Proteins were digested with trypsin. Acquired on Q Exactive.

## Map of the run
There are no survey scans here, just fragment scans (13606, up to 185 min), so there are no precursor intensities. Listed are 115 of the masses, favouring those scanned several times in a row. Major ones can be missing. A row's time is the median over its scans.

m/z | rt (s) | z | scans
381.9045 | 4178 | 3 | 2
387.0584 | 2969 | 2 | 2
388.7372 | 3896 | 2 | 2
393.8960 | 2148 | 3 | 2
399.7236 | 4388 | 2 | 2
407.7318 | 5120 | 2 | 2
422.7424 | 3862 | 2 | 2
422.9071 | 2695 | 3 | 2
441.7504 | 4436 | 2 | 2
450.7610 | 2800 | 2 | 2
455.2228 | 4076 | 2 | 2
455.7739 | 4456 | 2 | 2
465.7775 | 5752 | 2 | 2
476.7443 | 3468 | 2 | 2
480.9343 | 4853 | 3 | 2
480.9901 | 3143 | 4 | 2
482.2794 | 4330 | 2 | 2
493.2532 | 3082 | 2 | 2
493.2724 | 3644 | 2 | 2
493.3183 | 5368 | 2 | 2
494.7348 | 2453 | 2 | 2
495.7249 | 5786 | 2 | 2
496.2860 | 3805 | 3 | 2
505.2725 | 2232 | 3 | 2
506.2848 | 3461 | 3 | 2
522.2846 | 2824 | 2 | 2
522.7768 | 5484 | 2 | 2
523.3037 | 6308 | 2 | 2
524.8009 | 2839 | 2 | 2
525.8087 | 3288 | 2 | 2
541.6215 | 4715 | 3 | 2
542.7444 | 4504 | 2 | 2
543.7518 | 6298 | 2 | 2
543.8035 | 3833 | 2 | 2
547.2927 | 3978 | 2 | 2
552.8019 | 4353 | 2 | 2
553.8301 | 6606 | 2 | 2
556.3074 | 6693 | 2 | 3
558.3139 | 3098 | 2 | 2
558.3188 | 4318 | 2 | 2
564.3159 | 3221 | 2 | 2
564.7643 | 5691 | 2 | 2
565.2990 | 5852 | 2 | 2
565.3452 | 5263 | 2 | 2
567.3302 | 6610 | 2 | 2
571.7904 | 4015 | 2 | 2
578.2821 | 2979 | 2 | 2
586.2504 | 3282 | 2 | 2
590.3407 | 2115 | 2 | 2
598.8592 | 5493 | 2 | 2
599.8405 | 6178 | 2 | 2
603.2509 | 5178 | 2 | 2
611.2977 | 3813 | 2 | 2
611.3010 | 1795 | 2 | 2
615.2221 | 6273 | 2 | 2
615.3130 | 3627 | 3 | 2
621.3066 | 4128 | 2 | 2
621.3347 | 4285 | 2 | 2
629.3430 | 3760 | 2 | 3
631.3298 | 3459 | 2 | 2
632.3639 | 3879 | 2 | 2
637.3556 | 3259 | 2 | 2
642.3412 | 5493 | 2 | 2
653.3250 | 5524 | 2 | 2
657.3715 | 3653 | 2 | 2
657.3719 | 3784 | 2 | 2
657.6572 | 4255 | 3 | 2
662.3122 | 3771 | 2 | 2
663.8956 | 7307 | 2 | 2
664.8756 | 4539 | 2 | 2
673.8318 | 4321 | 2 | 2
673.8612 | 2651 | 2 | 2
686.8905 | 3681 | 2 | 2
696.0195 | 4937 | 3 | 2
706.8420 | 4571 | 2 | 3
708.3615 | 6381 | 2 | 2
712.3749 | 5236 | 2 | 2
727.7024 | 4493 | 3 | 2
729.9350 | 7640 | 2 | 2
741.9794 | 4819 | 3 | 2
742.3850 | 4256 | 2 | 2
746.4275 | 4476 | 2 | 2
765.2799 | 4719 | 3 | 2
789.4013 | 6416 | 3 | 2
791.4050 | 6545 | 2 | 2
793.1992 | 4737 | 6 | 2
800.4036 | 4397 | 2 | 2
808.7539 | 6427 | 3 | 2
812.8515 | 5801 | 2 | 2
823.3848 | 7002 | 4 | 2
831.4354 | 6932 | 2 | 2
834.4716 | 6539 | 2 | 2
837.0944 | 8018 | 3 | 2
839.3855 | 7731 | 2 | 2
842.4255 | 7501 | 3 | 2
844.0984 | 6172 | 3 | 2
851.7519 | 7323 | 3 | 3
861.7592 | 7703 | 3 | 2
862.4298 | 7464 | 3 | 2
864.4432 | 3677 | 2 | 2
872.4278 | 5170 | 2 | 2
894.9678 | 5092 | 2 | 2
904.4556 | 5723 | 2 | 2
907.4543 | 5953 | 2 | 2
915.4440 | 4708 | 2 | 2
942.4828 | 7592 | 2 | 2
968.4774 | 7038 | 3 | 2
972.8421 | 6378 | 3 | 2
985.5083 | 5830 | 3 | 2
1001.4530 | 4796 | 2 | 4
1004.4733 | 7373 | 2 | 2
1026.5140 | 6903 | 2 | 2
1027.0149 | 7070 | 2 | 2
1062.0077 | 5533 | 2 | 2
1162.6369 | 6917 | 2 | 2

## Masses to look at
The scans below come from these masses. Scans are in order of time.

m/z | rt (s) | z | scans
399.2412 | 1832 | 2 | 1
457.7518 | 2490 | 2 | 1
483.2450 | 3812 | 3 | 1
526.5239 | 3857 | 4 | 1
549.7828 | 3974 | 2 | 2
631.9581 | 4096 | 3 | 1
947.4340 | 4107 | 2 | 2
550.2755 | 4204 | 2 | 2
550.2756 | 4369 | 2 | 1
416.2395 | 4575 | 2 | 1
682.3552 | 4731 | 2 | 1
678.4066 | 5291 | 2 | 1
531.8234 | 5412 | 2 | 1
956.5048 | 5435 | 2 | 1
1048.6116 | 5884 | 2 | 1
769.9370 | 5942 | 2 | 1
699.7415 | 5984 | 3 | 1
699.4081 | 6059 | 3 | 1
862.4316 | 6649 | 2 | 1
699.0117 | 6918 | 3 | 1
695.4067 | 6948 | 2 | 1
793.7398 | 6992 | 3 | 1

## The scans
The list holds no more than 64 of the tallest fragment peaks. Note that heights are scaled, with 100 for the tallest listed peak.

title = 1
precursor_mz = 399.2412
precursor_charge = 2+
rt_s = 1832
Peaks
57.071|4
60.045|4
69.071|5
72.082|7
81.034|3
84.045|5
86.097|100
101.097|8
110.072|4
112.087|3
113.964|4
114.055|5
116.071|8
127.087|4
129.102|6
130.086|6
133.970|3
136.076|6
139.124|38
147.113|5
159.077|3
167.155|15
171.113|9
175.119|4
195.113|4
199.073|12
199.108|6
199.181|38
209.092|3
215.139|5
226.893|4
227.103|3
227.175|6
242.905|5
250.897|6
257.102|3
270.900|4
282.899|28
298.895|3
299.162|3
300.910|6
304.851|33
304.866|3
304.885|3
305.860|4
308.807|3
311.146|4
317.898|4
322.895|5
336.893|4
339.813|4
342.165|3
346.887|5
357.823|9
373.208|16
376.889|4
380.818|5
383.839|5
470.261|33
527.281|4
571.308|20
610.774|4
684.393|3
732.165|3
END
Assignment: IITPPEK
Chance of being right: 98%
Marked peaks: 84.045 Imm-E-H2O; 86.097 Imm-L/I; 129.102 y(1)-H2O+; 130.086 y(1)-NH3+; 147.113 y(1)+; 199.181 a(2)+; 227.175 b(2)+; 373.208 y(3)+; 470.261 y(4)+; 571.308 y(5)+; 684.393 y(6)+

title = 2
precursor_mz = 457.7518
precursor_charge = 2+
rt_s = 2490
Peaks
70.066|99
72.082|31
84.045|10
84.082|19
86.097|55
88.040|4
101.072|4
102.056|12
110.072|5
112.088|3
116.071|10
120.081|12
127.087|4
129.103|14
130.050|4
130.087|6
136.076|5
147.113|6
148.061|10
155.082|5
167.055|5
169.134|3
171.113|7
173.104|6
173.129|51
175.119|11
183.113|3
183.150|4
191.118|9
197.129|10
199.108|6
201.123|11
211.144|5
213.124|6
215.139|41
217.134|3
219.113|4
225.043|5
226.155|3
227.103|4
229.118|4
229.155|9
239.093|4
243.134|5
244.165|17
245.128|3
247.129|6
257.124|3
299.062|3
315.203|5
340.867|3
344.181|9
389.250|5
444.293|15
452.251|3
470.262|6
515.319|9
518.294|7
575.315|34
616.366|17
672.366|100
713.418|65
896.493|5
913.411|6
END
Assignment: ELPGETIR
Chance of being right: 98%
Marked peaks: 70.066 Imm-P; 84.045 Imm-E-H2O; 86.097 Imm-L/I; 102.056 a(1)+; 112.088 Imm-R-NH3; 127.087 internal PG-CO; 155.082 internal PG; 175.119 y(1)+; 183.150 internal LP-CO; 211.144 internal LP; 215.139 a(2)+; 243.134 b(2)+; 344.181 internal ETI; 389.250 y(3)+; 518.294 y(4)+; 575.315 y(5)+; 672.366 y(6)+

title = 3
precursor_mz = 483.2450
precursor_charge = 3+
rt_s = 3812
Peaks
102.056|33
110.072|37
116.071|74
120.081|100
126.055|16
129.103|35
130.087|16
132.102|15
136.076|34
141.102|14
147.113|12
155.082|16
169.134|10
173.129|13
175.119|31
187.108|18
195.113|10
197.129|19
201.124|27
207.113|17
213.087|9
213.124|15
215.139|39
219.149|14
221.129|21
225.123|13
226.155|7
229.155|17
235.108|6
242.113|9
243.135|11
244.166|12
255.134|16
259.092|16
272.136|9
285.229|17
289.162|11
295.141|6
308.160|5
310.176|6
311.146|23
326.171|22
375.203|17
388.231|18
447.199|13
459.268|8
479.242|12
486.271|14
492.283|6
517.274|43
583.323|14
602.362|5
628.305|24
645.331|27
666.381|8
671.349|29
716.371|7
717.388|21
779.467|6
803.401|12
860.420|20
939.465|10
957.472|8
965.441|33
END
Assignment: ELTFPGSAQEVNR
Chance of being right: 99%
Marked peaks: 102.056 a(1)+; 120.081 Imm-F; 175.119 y(1)+; 215.139 a(2)+; 225.123 b(2)-H2O+; 242.113 internal PGS; 243.135 b(2)+; 272.136 y(2)-NH3+; 289.162 y(2)+; 326.171 b(3)-H2O+; 388.231 y(3)+; 479.242 y(9)++; 517.274 y(4)+; 628.305 y(5)-NH3+; 645.331 b(6)+; 716.371 y(6)+; 803.401 b(8)+; 860.420 y(8)+; 939.465 y(9)-H2O+; 957.472 y(9)+

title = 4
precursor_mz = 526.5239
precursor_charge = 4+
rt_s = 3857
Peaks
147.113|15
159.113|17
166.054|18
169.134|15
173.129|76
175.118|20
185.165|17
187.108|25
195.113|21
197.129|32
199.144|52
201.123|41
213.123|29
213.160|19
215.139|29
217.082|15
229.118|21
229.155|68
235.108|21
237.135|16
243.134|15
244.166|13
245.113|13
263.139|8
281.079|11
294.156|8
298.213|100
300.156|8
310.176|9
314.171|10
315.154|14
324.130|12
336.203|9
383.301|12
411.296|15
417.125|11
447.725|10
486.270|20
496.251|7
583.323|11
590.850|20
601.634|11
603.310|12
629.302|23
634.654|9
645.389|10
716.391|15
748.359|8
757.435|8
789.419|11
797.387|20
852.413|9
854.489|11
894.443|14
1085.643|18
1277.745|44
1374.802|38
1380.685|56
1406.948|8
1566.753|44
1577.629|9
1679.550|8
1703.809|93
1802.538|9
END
Assignment: SLVVHADPDDLGRGGHELSK at M+1
Chance of being right: 80%
Marked peaks: 147.113 y(1)+; 173.129 a(2)+; 201.123 b(2)+; 314.171 y(9)+++; 324.130 internal HAD; 336.203 internal VVH; 601.634 y(17)+++; 634.654 y(18)+++; 748.359 y(14)++; 852.413 y(16)++; 1380.685 y(13)+; 1566.753 y(15)+; 1703.809 y(16)+

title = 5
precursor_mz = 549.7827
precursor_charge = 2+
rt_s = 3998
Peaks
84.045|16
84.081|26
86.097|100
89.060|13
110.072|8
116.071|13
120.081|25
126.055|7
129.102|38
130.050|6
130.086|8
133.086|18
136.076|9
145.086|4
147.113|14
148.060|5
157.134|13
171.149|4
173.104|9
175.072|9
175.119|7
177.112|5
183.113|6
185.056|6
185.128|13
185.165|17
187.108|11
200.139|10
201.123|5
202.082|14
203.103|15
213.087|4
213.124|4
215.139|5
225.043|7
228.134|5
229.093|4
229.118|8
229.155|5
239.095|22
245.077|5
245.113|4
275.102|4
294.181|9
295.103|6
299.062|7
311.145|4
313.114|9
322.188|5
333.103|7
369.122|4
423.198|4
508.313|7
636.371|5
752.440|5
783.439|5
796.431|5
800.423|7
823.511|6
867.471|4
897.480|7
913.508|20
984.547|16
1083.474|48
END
Assignment: SNNFQTLFK
Chance of being right: 99%
Marked peaks: 84.045 Imm-Q-NH3; 84.081 Imm-K-NH3; 86.097 Imm-L/I; 120.081 Imm-F; 129.102 y(1)-H2O+; 130.086 y(1)-NH3+; 147.113 y(1)+; 185.056 b(2)-NH3+; 202.082 b(2)+; 294.181 y(2)+; 508.313 y(4)+; 636.371 y(5)+; 783.439 y(6)+; 897.480 y(7)+

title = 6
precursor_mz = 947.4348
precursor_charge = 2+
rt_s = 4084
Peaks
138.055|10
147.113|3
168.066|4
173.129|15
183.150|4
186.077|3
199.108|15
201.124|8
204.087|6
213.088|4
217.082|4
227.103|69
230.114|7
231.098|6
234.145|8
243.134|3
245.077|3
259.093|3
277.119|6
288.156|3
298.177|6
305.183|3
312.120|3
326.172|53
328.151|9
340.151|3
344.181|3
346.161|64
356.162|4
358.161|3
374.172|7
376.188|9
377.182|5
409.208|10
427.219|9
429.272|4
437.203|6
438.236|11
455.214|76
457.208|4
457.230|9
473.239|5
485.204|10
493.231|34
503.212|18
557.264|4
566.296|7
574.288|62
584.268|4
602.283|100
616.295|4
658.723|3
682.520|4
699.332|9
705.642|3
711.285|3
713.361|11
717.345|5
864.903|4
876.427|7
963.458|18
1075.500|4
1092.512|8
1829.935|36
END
Assignment: SLSGSENQQSYFQGFSK
Chance of being right: 90%
Marked peaks: 147.113 y(1)+; 173.129 a(2)+; 201.124 b(2)+; 234.145 y(2)+; 288.156 b(3)+; 438.236 y(4)+; 566.296 y(5)+; 713.361 y(6)+; 876.427 y(7)+; 963.458 y(8)+

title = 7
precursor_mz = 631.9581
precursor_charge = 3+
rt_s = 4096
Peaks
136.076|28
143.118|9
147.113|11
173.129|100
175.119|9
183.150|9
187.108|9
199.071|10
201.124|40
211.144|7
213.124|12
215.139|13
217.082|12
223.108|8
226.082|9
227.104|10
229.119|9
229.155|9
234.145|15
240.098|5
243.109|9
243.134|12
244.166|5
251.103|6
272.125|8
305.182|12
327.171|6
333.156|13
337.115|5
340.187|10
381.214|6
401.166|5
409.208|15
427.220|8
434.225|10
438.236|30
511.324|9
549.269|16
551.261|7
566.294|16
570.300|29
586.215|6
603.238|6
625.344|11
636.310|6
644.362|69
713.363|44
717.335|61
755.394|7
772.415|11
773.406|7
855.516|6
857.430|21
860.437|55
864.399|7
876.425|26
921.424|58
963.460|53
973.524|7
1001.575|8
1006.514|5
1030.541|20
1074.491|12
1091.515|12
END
Same neutral mass as scan 6, at another charge and at about the same time. The peaks in common include scan 6's b(2)+, y(1)+, y(2)+, y(4)+, y(5)+, y(6)+, y(7)+ and y(8)+.
Assignment: SLSGSENQQSYFQGFSK
Chance of being right: 99%
Marked peaks: 136.076 Imm-Y; 147.113 y(1)+; 173.129 a(2)+; 201.124 b(2)+; 234.145 y(2)+; 327.171 b(4)-H2O+; 333.156 internal FQG; 381.214 y(3)+; 438.236 y(4)+; 549.269 y(5)-NH3+; 566.294 y(5)+; 713.363 y(6)+; 876.425 y(7)+; 963.460 y(8)+; 1074.491 y(9)-NH3+; 1091.515 y(9)+

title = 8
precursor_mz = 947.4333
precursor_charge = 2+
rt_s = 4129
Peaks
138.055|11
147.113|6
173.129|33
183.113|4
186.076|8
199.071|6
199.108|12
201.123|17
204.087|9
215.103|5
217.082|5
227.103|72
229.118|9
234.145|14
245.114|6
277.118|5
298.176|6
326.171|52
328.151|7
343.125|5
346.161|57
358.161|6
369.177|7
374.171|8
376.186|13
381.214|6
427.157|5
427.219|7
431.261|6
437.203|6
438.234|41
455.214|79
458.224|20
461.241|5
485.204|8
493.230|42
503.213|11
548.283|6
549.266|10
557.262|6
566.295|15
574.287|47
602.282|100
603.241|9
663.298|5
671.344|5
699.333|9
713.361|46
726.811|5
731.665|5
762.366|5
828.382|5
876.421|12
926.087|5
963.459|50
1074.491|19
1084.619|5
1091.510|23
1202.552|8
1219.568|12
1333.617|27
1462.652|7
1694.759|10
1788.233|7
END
The same neutral mass as scan 7, at another charge. The peaks in common include scan 7's y(2)+, y(3)+, y(4)+, y(5)+, y(6)+, y(7)+, y(8)+ and y(9)+.
Assignment: SLSGSENQQSYFQGFSK
Chance of being right: 99%
Marked peaks: 147.113 y(1)+; 173.129 a(2)+; 183.113 b(2)-H2O+; 201.123 b(2)+; 234.145 y(2)+; 381.214 y(3)+; 438.234 y(4)+; 548.283 y(5)-H2O+; 549.266 y(5)-NH3+; 566.295 y(5)+; 713.361 y(6)+; 876.421 y(7)+; 963.459 y(8)+; 1074.491 y(9)-NH3+; 1091.510 y(9)+; 1202.552 y(10)-NH3+; 1219.568 y(10)+; 1333.617 y(11)+; 1462.652 y(12)+

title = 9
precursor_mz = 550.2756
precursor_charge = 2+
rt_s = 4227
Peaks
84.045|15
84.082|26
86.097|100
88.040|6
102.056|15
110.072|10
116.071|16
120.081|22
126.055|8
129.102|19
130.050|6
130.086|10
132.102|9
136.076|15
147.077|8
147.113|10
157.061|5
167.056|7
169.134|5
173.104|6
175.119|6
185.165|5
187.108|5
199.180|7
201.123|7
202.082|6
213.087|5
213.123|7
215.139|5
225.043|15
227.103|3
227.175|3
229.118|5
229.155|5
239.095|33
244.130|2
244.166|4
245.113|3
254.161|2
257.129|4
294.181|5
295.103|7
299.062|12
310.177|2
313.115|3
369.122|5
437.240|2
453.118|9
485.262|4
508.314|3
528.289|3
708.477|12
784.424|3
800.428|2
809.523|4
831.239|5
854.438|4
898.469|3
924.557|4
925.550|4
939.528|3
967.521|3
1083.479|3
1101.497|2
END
Compared with scan 5, this peptide measures about 0.99 Da heavier. The peaks in common include that scan's b(2)+, y(1)+, y(2)+ and y(4)+. Shifted by that mass: that scan's y(6)+ to 784.424, y(7)+ to 898.469.
Assignment: SNNFQ[Deamidated]TLFK
Chance of being right: 55%
Runners-up: SNN[Deamidated]FQTLFK (confidence 15%)
The doubt is over which residue is modified.
Marked peaks (first sequence): 84.082 Imm-K-NH3; 86.097 Imm-L/I; 120.081 Imm-F; 129.102 y(1)-H2O+; 130.086 y(1)-NH3+; 147.113 y(1)+; 202.082 b(2)+; 294.181 y(2)+; 310.177 y(5)-H2O++; 508.314 y(4)+; 784.424 y(6)+; 898.469 y(7)+

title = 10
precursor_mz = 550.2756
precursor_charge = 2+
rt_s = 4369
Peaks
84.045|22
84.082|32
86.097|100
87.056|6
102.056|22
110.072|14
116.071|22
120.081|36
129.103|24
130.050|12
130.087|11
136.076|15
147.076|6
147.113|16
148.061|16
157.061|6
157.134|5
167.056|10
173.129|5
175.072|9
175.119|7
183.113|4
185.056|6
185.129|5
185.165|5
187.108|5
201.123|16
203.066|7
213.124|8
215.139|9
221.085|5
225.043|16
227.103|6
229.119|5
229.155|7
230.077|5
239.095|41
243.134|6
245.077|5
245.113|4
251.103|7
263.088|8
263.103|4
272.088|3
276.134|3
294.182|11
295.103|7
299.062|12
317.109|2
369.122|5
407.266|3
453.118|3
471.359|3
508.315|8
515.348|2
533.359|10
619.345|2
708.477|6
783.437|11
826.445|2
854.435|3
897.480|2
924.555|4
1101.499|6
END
Relative to scan 5, this peptide measures about 0.99 Da heavier. Shared peaks include scan 5's y(1)+, y(2)+, y(4)+, y(6)+ and y(7)+. Shifted by that mass: scan 5's b(2)+ to 203.066.
Assignment: SN[Deamidated]NFQTLFK
Chance of being right: 90%
Marked peaks: 84.045 Imm-Q-NH3; 84.082 Imm-K-NH3; 86.097 Imm-L/I; 87.056 Imm-N; 120.081 Imm-F; 129.103 y(1)-H2O+; 130.087 y(1)-NH3+; 147.113 y(1)+; 175.072 a(2)+; 185.056 b(2)-H2O+; 203.066 b(2)+; 294.182 y(2)+; 317.109 b(3)+; 407.266 y(3)+; 508.315 y(4)+; 619.345 y(5)-NH3+; 783.437 y(6)+; 897.480 y(7)+

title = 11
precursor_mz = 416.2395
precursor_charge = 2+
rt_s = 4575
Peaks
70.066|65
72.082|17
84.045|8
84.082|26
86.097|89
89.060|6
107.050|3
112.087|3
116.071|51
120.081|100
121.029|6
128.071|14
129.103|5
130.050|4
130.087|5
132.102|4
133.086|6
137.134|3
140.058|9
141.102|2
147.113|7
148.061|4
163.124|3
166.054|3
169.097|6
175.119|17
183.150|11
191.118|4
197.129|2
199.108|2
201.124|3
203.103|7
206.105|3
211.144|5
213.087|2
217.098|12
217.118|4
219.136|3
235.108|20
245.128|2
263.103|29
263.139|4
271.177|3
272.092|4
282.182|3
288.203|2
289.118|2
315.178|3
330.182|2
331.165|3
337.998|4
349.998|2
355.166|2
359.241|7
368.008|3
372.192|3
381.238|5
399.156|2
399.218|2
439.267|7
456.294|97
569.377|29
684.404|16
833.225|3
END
Assignment: FDLPALR
Chance of being right: 99%
Marked peaks: 70.066 Imm-P; 86.097 Imm-L/I; 112.087 Imm-R-NH3; 120.081 Imm-F; 141.102 internal PA-CO; 169.097 internal PA; 175.119 y(1)+; 183.150 internal LP-CO; 211.144 internal LP; 235.108 a(2)+; 263.103 b(2)+; 271.177 y(2)-NH3+; 282.182 internal LPA; 288.203 y(2)+; 359.241 y(3)+; 439.267 y(4)-NH3+; 456.294 y(4)+; 569.377 y(5)+; 684.404 y(6)+

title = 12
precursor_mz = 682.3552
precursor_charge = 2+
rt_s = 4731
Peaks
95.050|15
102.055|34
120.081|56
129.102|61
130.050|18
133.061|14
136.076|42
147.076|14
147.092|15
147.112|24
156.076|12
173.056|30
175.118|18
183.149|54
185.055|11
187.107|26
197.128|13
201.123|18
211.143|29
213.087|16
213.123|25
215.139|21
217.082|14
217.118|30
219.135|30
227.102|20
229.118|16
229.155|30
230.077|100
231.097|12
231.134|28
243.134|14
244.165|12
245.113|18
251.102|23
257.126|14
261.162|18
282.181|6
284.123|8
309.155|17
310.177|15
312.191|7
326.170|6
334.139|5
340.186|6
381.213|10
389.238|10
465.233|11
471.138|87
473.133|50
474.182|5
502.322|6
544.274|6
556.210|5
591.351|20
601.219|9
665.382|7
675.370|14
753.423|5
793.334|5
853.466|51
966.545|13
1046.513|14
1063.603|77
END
Assignment: DGGAPITSYIIEK
Chance of being right: 99%
Marked peaks: 102.055 Imm-E; 129.102 y(1)-H2O+; 136.076 Imm-Y; 147.112 y(1)+; 173.056 b(2)+; 230.077 b(3)+; 282.181 internal API; 312.191 internal PIT; 389.238 y(3)+; 465.233 internal ITSY; 502.322 y(4)+; 665.382 y(5)+; 675.370 internal PITSYI; 853.466 y(7)+; 966.545 y(8)+; 1063.603 y(9)+

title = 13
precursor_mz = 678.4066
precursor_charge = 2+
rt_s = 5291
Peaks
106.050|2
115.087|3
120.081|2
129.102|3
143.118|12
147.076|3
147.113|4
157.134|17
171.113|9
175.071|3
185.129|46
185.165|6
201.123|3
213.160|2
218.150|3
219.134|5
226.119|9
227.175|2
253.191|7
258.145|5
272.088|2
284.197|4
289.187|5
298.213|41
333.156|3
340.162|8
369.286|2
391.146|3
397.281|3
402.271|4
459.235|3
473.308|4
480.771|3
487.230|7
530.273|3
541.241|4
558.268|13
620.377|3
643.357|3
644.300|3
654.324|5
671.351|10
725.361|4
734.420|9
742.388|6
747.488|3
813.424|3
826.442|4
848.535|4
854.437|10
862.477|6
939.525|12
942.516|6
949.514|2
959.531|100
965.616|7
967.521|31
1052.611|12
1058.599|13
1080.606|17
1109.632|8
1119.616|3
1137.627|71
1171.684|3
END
Assignment: ALIVPQNFAIAAK
Chance of being right: 99%
Marked peaks: 120.081 Imm-F; 129.102 y(1)-H2O+; 147.113 y(1)+; 157.134 a(2)+; 185.129 b(2)+; 185.165 internal IV-CO; 201.123 y(2)-NH3+; 213.160 internal IV; 218.150 y(2)+; 226.119 internal PQ; 227.175 internal LI; 289.187 y(3)+; 298.213 b(3)+; 333.156 internal NFA; 340.162 internal PQN; 369.286 a(4)+; 397.281 b(4)+; 402.271 y(4)+; 473.308 y(5)+; 487.230 internal PQNF; 558.268 internal PQNFA; 620.377 y(6)+; 671.351 internal PQNFAI; 734.420 y(7)+; 862.477 y(8)+; 959.531 y(9)+; 1058.599 y(10)+; 1171.684 y(11)+

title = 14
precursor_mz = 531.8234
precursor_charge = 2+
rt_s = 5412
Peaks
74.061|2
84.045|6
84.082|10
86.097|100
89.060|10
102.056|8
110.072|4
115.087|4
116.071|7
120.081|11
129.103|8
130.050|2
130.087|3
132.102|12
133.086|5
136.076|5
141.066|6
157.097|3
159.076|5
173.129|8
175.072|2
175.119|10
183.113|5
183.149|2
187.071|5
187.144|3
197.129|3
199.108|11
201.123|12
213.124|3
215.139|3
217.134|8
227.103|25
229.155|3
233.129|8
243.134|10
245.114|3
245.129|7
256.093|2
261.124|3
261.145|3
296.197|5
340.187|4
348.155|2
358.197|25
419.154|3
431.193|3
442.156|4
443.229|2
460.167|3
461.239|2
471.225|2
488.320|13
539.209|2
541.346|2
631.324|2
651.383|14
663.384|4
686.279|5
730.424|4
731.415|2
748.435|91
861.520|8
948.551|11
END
Assignment: LSLPYSIIR at M+1
Chance of being right: 99%
Marked peaks: 86.097 Imm-L/I; 136.076 Imm-Y; 173.129 a(2)+; 175.119 y(1)+; 183.113 b(2)-H2O+; 201.123 b(2)+; 233.129 internal PY-CO; 261.124 internal PY; 296.197 b(3)-H2O+; 348.155 internal PYS; 461.239 internal SLPY; 488.320 y(4)+; 651.383 y(5)+; 730.424 y(6)-H2O+; 731.415 y(6)-NH3+; 748.435 y(6)+; 861.520 y(7)+; 948.551 y(8)+

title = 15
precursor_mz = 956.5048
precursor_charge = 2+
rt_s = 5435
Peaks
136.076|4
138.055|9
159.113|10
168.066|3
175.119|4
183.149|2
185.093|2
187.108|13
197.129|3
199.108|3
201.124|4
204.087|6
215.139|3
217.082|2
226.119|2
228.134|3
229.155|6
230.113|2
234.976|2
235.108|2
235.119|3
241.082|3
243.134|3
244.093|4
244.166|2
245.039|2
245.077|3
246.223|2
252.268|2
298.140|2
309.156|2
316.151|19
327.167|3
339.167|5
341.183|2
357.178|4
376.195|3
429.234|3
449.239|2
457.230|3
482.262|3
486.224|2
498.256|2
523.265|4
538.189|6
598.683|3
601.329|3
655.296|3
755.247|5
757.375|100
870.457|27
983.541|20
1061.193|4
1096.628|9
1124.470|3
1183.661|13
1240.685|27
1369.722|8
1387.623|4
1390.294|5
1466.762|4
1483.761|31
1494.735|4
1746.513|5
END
Assignment: SVEINEGSLLLPHFNSR
Chance of being right: 90%
Marked peaks: 159.113 a(2)+; 175.119 y(1)+; 187.108 b(2)+; 201.124 internal SL; 215.139 internal EI-CO; 228.134 internal IN; 235.119 internal PH; 243.134 internal EI; 244.093 internal NE; 298.140 b(3)-H2O+; 316.151 b(3)+; 339.167 internal EIN-H2O; 357.178 internal EIN; 376.195 y(3)+; 429.234 b(4)+; 486.224 internal EINE; 523.265 y(4)+; 655.296 b(6)-NH3+; 757.375 y(6)+; 870.457 y(7)+; 983.541 y(8)+; 1096.628 y(9)+; 1183.661 y(10)+; 1240.685 y(11)+; 1369.722 y(12)+; 1483.761 y(13)+

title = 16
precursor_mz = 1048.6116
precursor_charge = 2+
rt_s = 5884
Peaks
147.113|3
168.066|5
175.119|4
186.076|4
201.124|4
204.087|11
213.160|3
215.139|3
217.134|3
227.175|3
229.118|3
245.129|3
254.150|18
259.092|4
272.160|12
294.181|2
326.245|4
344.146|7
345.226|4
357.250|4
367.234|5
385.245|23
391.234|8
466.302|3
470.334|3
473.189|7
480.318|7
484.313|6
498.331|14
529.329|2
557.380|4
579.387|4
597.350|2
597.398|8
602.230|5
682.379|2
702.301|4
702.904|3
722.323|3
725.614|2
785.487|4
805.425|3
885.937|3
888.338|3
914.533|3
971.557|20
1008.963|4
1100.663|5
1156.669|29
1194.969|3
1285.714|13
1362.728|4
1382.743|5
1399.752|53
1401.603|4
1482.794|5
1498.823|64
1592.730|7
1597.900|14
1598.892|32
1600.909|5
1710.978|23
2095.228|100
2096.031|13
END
Assignment: ATVILVVNEGKGEVELVGLR at M+1
Chance of being right: 99%
Marked peaks: 175.119 y(1)+; 201.124 internal TV; 213.160 internal VI; 227.175 internal IL; 229.118 internal EV; 254.150 b(3)-H2O+; 272.160 b(3)+; 326.245 internal VIL; 345.226 y(3)+; 357.250 a(4)+; 367.234 b(4)-H2O+; 385.245 b(4)+; 470.334 a(5)+; 480.318 b(5)-H2O+; 498.331 b(5)+; 557.380 y(5)+; 579.387 b(6)-H2O+; 597.398 b(6)+; 785.487 y(7)+; 914.533 y(8)+; 971.557 y(9)+; 1156.669 y(11)+; 1285.714 y(12)+; 1382.743 y(13)-NH3+; 1399.752 y(13)+; 1498.823 y(14)+; 1597.900 y(15)+; 1598.892 y(15)+ isotope; 1710.978 y(16)+; 2095.228 prec+

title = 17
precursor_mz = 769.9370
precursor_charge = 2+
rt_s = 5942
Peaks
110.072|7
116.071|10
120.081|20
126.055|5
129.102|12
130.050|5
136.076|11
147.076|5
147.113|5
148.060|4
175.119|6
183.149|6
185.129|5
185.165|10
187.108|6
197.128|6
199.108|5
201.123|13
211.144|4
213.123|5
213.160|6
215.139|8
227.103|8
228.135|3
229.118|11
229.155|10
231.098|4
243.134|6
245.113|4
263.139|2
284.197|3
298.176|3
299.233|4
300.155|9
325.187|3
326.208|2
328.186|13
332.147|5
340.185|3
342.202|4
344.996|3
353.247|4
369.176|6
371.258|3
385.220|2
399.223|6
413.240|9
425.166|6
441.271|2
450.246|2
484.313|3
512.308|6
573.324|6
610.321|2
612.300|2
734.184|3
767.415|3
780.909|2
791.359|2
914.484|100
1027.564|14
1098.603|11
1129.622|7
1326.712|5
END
Assignment: VLDLAIPVNRPGQF
Chance of being right: 80%
Marked peaks: 120.081 Imm-F; 185.165 a(2)+; 213.160 b(2)+; 300.155 internal DLA; 328.186 b(3)+; 342.202 internal LDL; 413.240 internal LDLA; 441.271 b(4)+; 484.313 a(5)+; 512.308 b(5)+; 914.484 y(8)+; 1027.564 y(9)+; 1098.603 y(10)+; 1326.712 y(12)+

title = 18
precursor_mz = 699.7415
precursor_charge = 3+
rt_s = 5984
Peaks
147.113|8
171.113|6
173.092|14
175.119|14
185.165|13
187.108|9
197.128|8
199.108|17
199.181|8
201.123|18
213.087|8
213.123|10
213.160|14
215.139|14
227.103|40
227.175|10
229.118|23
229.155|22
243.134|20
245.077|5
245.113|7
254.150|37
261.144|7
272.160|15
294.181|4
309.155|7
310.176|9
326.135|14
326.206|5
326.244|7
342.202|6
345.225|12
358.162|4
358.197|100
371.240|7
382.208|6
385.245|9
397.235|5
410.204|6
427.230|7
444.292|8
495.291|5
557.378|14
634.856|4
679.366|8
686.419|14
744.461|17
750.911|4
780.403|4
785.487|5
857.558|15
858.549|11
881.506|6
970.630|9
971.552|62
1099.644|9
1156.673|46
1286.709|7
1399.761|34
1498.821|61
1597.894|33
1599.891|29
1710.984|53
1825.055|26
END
Assignment: ATVILVVNEGKGEVELVGLR at M+2
Chance of being right: 99%
Marked peaks: 171.113 internal GL; 173.092 b(2)+; 175.119 y(1)+; 185.165 internal VI-CO; 199.181 internal IL-CO; 201.123 internal TV; 213.160 internal VI; 215.139 internal EL-CO; 227.175 internal IL; 229.118 internal EV; 243.134 internal EL; 254.150 b(3)-H2O+; 272.160 b(3)+; 326.244 internal VIL; 342.202 internal VEL; 345.225 y(3)+; 358.162 internal EVE; 385.245 b(4)+; 444.292 y(4)+; 557.378 y(5)+; 686.419 y(6)+; 785.487 y(7)+; 971.552 y(9)+; 1099.644 y(10)+; 1156.673 y(11)+; 1399.761 y(13)+; 1498.821 y(14)+; 1597.894 y(15)+; 1710.984 y(16)+

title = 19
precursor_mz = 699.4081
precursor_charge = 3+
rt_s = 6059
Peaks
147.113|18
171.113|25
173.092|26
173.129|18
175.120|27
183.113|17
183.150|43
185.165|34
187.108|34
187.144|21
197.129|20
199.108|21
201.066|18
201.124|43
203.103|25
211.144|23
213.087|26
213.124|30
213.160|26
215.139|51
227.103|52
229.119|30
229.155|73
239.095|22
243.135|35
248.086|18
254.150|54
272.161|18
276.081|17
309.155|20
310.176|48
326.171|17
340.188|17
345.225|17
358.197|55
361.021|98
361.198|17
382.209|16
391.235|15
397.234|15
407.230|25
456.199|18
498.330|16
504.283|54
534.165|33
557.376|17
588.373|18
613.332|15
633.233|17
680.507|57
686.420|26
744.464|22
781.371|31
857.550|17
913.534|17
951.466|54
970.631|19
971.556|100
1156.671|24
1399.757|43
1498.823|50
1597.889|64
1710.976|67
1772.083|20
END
Assignment: ATVILVVNEGKGEVELVGLR at M+1
Chance of being right: 99%
Marked peaks: 173.092 b(2)+; 175.120 y(1)+; 254.150 b(3)-H2O+; 272.161 b(3)+; 345.225 y(3)+; 498.330 b(5)+; 557.376 y(5)+; 686.420 y(6)+; 971.556 y(9)+; 1156.671 y(11)+; 1399.757 y(13)+; 1498.823 y(14)+; 1597.889 y(15)+; 1710.976 y(16)+

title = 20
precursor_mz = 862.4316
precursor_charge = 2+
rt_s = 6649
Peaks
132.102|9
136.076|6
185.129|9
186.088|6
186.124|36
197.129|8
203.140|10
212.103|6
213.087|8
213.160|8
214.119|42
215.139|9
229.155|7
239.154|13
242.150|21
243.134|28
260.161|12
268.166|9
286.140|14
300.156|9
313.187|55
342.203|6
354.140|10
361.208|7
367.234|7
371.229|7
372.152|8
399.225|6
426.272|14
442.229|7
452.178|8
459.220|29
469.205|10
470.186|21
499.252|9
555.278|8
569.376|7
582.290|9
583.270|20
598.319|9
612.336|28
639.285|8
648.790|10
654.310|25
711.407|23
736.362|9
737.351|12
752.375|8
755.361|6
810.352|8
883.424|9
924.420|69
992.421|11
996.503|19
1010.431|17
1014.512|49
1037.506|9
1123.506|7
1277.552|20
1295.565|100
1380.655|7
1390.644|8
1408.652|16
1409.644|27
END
Assignment: EGANPGFHEAIGDLIAL
Chance of being right: 50%
Runners-up: EGANPGFHEAIGDLLAL (confidence 50%)
I/L variants: identical fragment masses.
Marked peaks (first sequence): 132.102 y(1)+; 185.129 y(2)-H2O+; 203.140 y(2)+; 242.150 internal AIG; 286.140 internal IGD; 342.203 internal DLI; 354.140 b(4)-H2O+; 372.152 b(4)+; 399.225 internal IGDL; 452.178 b(5)-NH3+; 469.205 b(5)+; 639.285 b(13)-H2O++; 810.352 b(8)+; 992.421 b(10)-H2O+; 1010.431 b(10)+; 1277.552 b(13)-H2O+; 1295.565 b(13)+; 1380.655 a(14)+; 1390.644 b(14)-H2O+; 1408.652 b(14)+; 1409.644 b(14)+ isotope

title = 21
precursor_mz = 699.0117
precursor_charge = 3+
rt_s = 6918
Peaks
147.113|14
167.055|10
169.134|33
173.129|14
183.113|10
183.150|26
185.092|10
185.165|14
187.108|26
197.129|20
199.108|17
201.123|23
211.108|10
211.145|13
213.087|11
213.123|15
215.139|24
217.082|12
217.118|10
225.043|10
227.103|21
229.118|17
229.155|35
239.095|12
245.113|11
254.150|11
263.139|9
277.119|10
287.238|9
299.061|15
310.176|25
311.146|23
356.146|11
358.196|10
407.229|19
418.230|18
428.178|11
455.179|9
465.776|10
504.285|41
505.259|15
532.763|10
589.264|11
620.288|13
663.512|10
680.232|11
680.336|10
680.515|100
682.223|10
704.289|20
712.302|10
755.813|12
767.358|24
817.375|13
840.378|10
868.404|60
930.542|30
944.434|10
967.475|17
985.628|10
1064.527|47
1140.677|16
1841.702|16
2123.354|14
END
Assignment: DPSGAFEITLPVTFDSPSSK
Chance of being right: 99%
Marked peaks: 147.113 y(1)+; 185.092 a(2)+; 213.087 b(2)+; 217.118 y(2)-NH3+; 418.230 y(4)+; 428.178 b(5)+; 505.259 y(5)+; 532.763 y(10)++; 589.264 internal PSGAFE; 620.288 y(6)+; 704.289 b(7)+; 767.358 y(7)+; 817.375 b(8)+; 868.404 y(8)+; 967.475 y(9)+; 1064.527 y(10)+

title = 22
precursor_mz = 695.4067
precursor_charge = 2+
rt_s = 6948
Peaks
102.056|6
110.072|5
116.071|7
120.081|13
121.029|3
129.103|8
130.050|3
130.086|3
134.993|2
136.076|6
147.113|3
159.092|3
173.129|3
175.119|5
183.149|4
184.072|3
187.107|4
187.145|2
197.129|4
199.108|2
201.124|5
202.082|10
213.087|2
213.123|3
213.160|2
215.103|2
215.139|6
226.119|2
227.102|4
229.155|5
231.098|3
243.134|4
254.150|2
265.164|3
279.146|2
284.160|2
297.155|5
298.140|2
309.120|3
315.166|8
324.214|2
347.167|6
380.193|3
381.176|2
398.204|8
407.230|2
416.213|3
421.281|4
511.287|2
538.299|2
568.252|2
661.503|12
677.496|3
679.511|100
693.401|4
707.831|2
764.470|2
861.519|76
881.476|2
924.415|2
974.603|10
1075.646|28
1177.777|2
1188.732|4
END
Assignment: NSLTLPILSYLR
Chance of being right: 99%
Marked peaks: 136.076 Imm-Y; 175.119 y(1)+; 184.072 b(2)-H2O+; 202.082 b(2)+; 297.155 b(3)-H2O+; 298.140 b(3)-NH3+; 315.166 b(3)+; 398.204 b(4)-H2O+; 416.213 b(4)+; 511.287 b(5)-H2O+; 538.299 y(4)+; 764.470 y(6)+; 861.519 y(7)+; 974.603 y(8)+; 1075.646 y(9)+; 1188.732 y(10)+

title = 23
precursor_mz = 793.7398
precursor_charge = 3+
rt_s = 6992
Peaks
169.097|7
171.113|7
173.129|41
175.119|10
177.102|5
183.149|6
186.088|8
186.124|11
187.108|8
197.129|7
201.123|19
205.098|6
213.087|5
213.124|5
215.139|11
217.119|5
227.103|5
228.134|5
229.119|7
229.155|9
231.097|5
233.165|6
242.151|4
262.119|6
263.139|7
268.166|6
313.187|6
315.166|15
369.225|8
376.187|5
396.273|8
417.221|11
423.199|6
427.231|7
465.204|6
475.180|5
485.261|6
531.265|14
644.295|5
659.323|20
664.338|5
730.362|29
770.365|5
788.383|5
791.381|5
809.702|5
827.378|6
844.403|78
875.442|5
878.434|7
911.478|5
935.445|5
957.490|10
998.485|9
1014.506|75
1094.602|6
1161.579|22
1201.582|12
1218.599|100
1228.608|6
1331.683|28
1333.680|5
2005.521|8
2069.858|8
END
Assignment: SINASSDLFLLGFGINAQNNQR
Chance of being right: 99%
Marked peaks: 171.113 internal LG; 173.129 a(2)+; 175.119 y(1)+; 177.102 internal GF-CO; 186.088 internal NA; 201.123 b(2)+; 205.098 internal GF; 228.134 internal IN; 229.119 internal DL; 262.119 internal GFG; 315.166 b(3)+; 376.187 internal DLF; 417.221 y(3)+; 427.231 internal INAQ; 531.265 y(4)+; 659.323 y(5)+; 730.362 y(6)+; 770.365 b(8)-H2O+; 788.383 b(8)+; 827.378 y(7)-NH3+; 844.403 y(7)+; 935.445 b(9)+; 957.490 y(8)+; 1014.506 y(9)+; 1161.579 y(10)+; 1201.582 y(11)-NH3+; 1218.599 y(11)+; 1331.683 y(12)+

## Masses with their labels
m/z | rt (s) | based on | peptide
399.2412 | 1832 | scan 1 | IITPPEK
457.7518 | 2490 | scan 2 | ELPGETIR
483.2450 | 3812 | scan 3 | ELTFPGSAQEVNR
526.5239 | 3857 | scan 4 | SLVVHADPDDLGRGGHELSK at M+1 (uncertain)
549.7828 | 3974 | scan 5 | SNNFQTLFK
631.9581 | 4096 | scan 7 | SLSGSENQQSYFQGFSK
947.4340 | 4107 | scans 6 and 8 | SLSGSENQQSYFQGFSK
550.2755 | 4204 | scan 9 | SNNFQ[Deamidated]TLFK (uncertain)
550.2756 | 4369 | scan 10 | SN[Deamidated]NFQTLFK
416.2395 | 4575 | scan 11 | FDLPALR
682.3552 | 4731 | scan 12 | DGGAPITSYIIEK
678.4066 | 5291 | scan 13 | ALIVPQNFAIAAK
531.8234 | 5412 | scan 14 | LSLPYSIIR at M+1
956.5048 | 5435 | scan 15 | SVEINEGSLLLPHFNSR
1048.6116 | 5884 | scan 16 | ATVILVVNEGKGEVELVGLR at M+1
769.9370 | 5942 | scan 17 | VLDLAIPVNRPGQF (uncertain)
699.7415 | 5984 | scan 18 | ATVILVVNEGKGEVELVGLR at M+2
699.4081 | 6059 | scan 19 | ATVILVVNEGKGEVELVGLR at M+1
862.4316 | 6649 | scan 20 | EGANPGFHEAIGDLIAL (I or L uncertain)
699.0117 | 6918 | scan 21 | DPSGAFEITLPVTFDSPSSK
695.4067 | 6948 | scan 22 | NSLTLPILSYLR
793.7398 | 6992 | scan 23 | SINASSDLFLLGFGINAQNNQR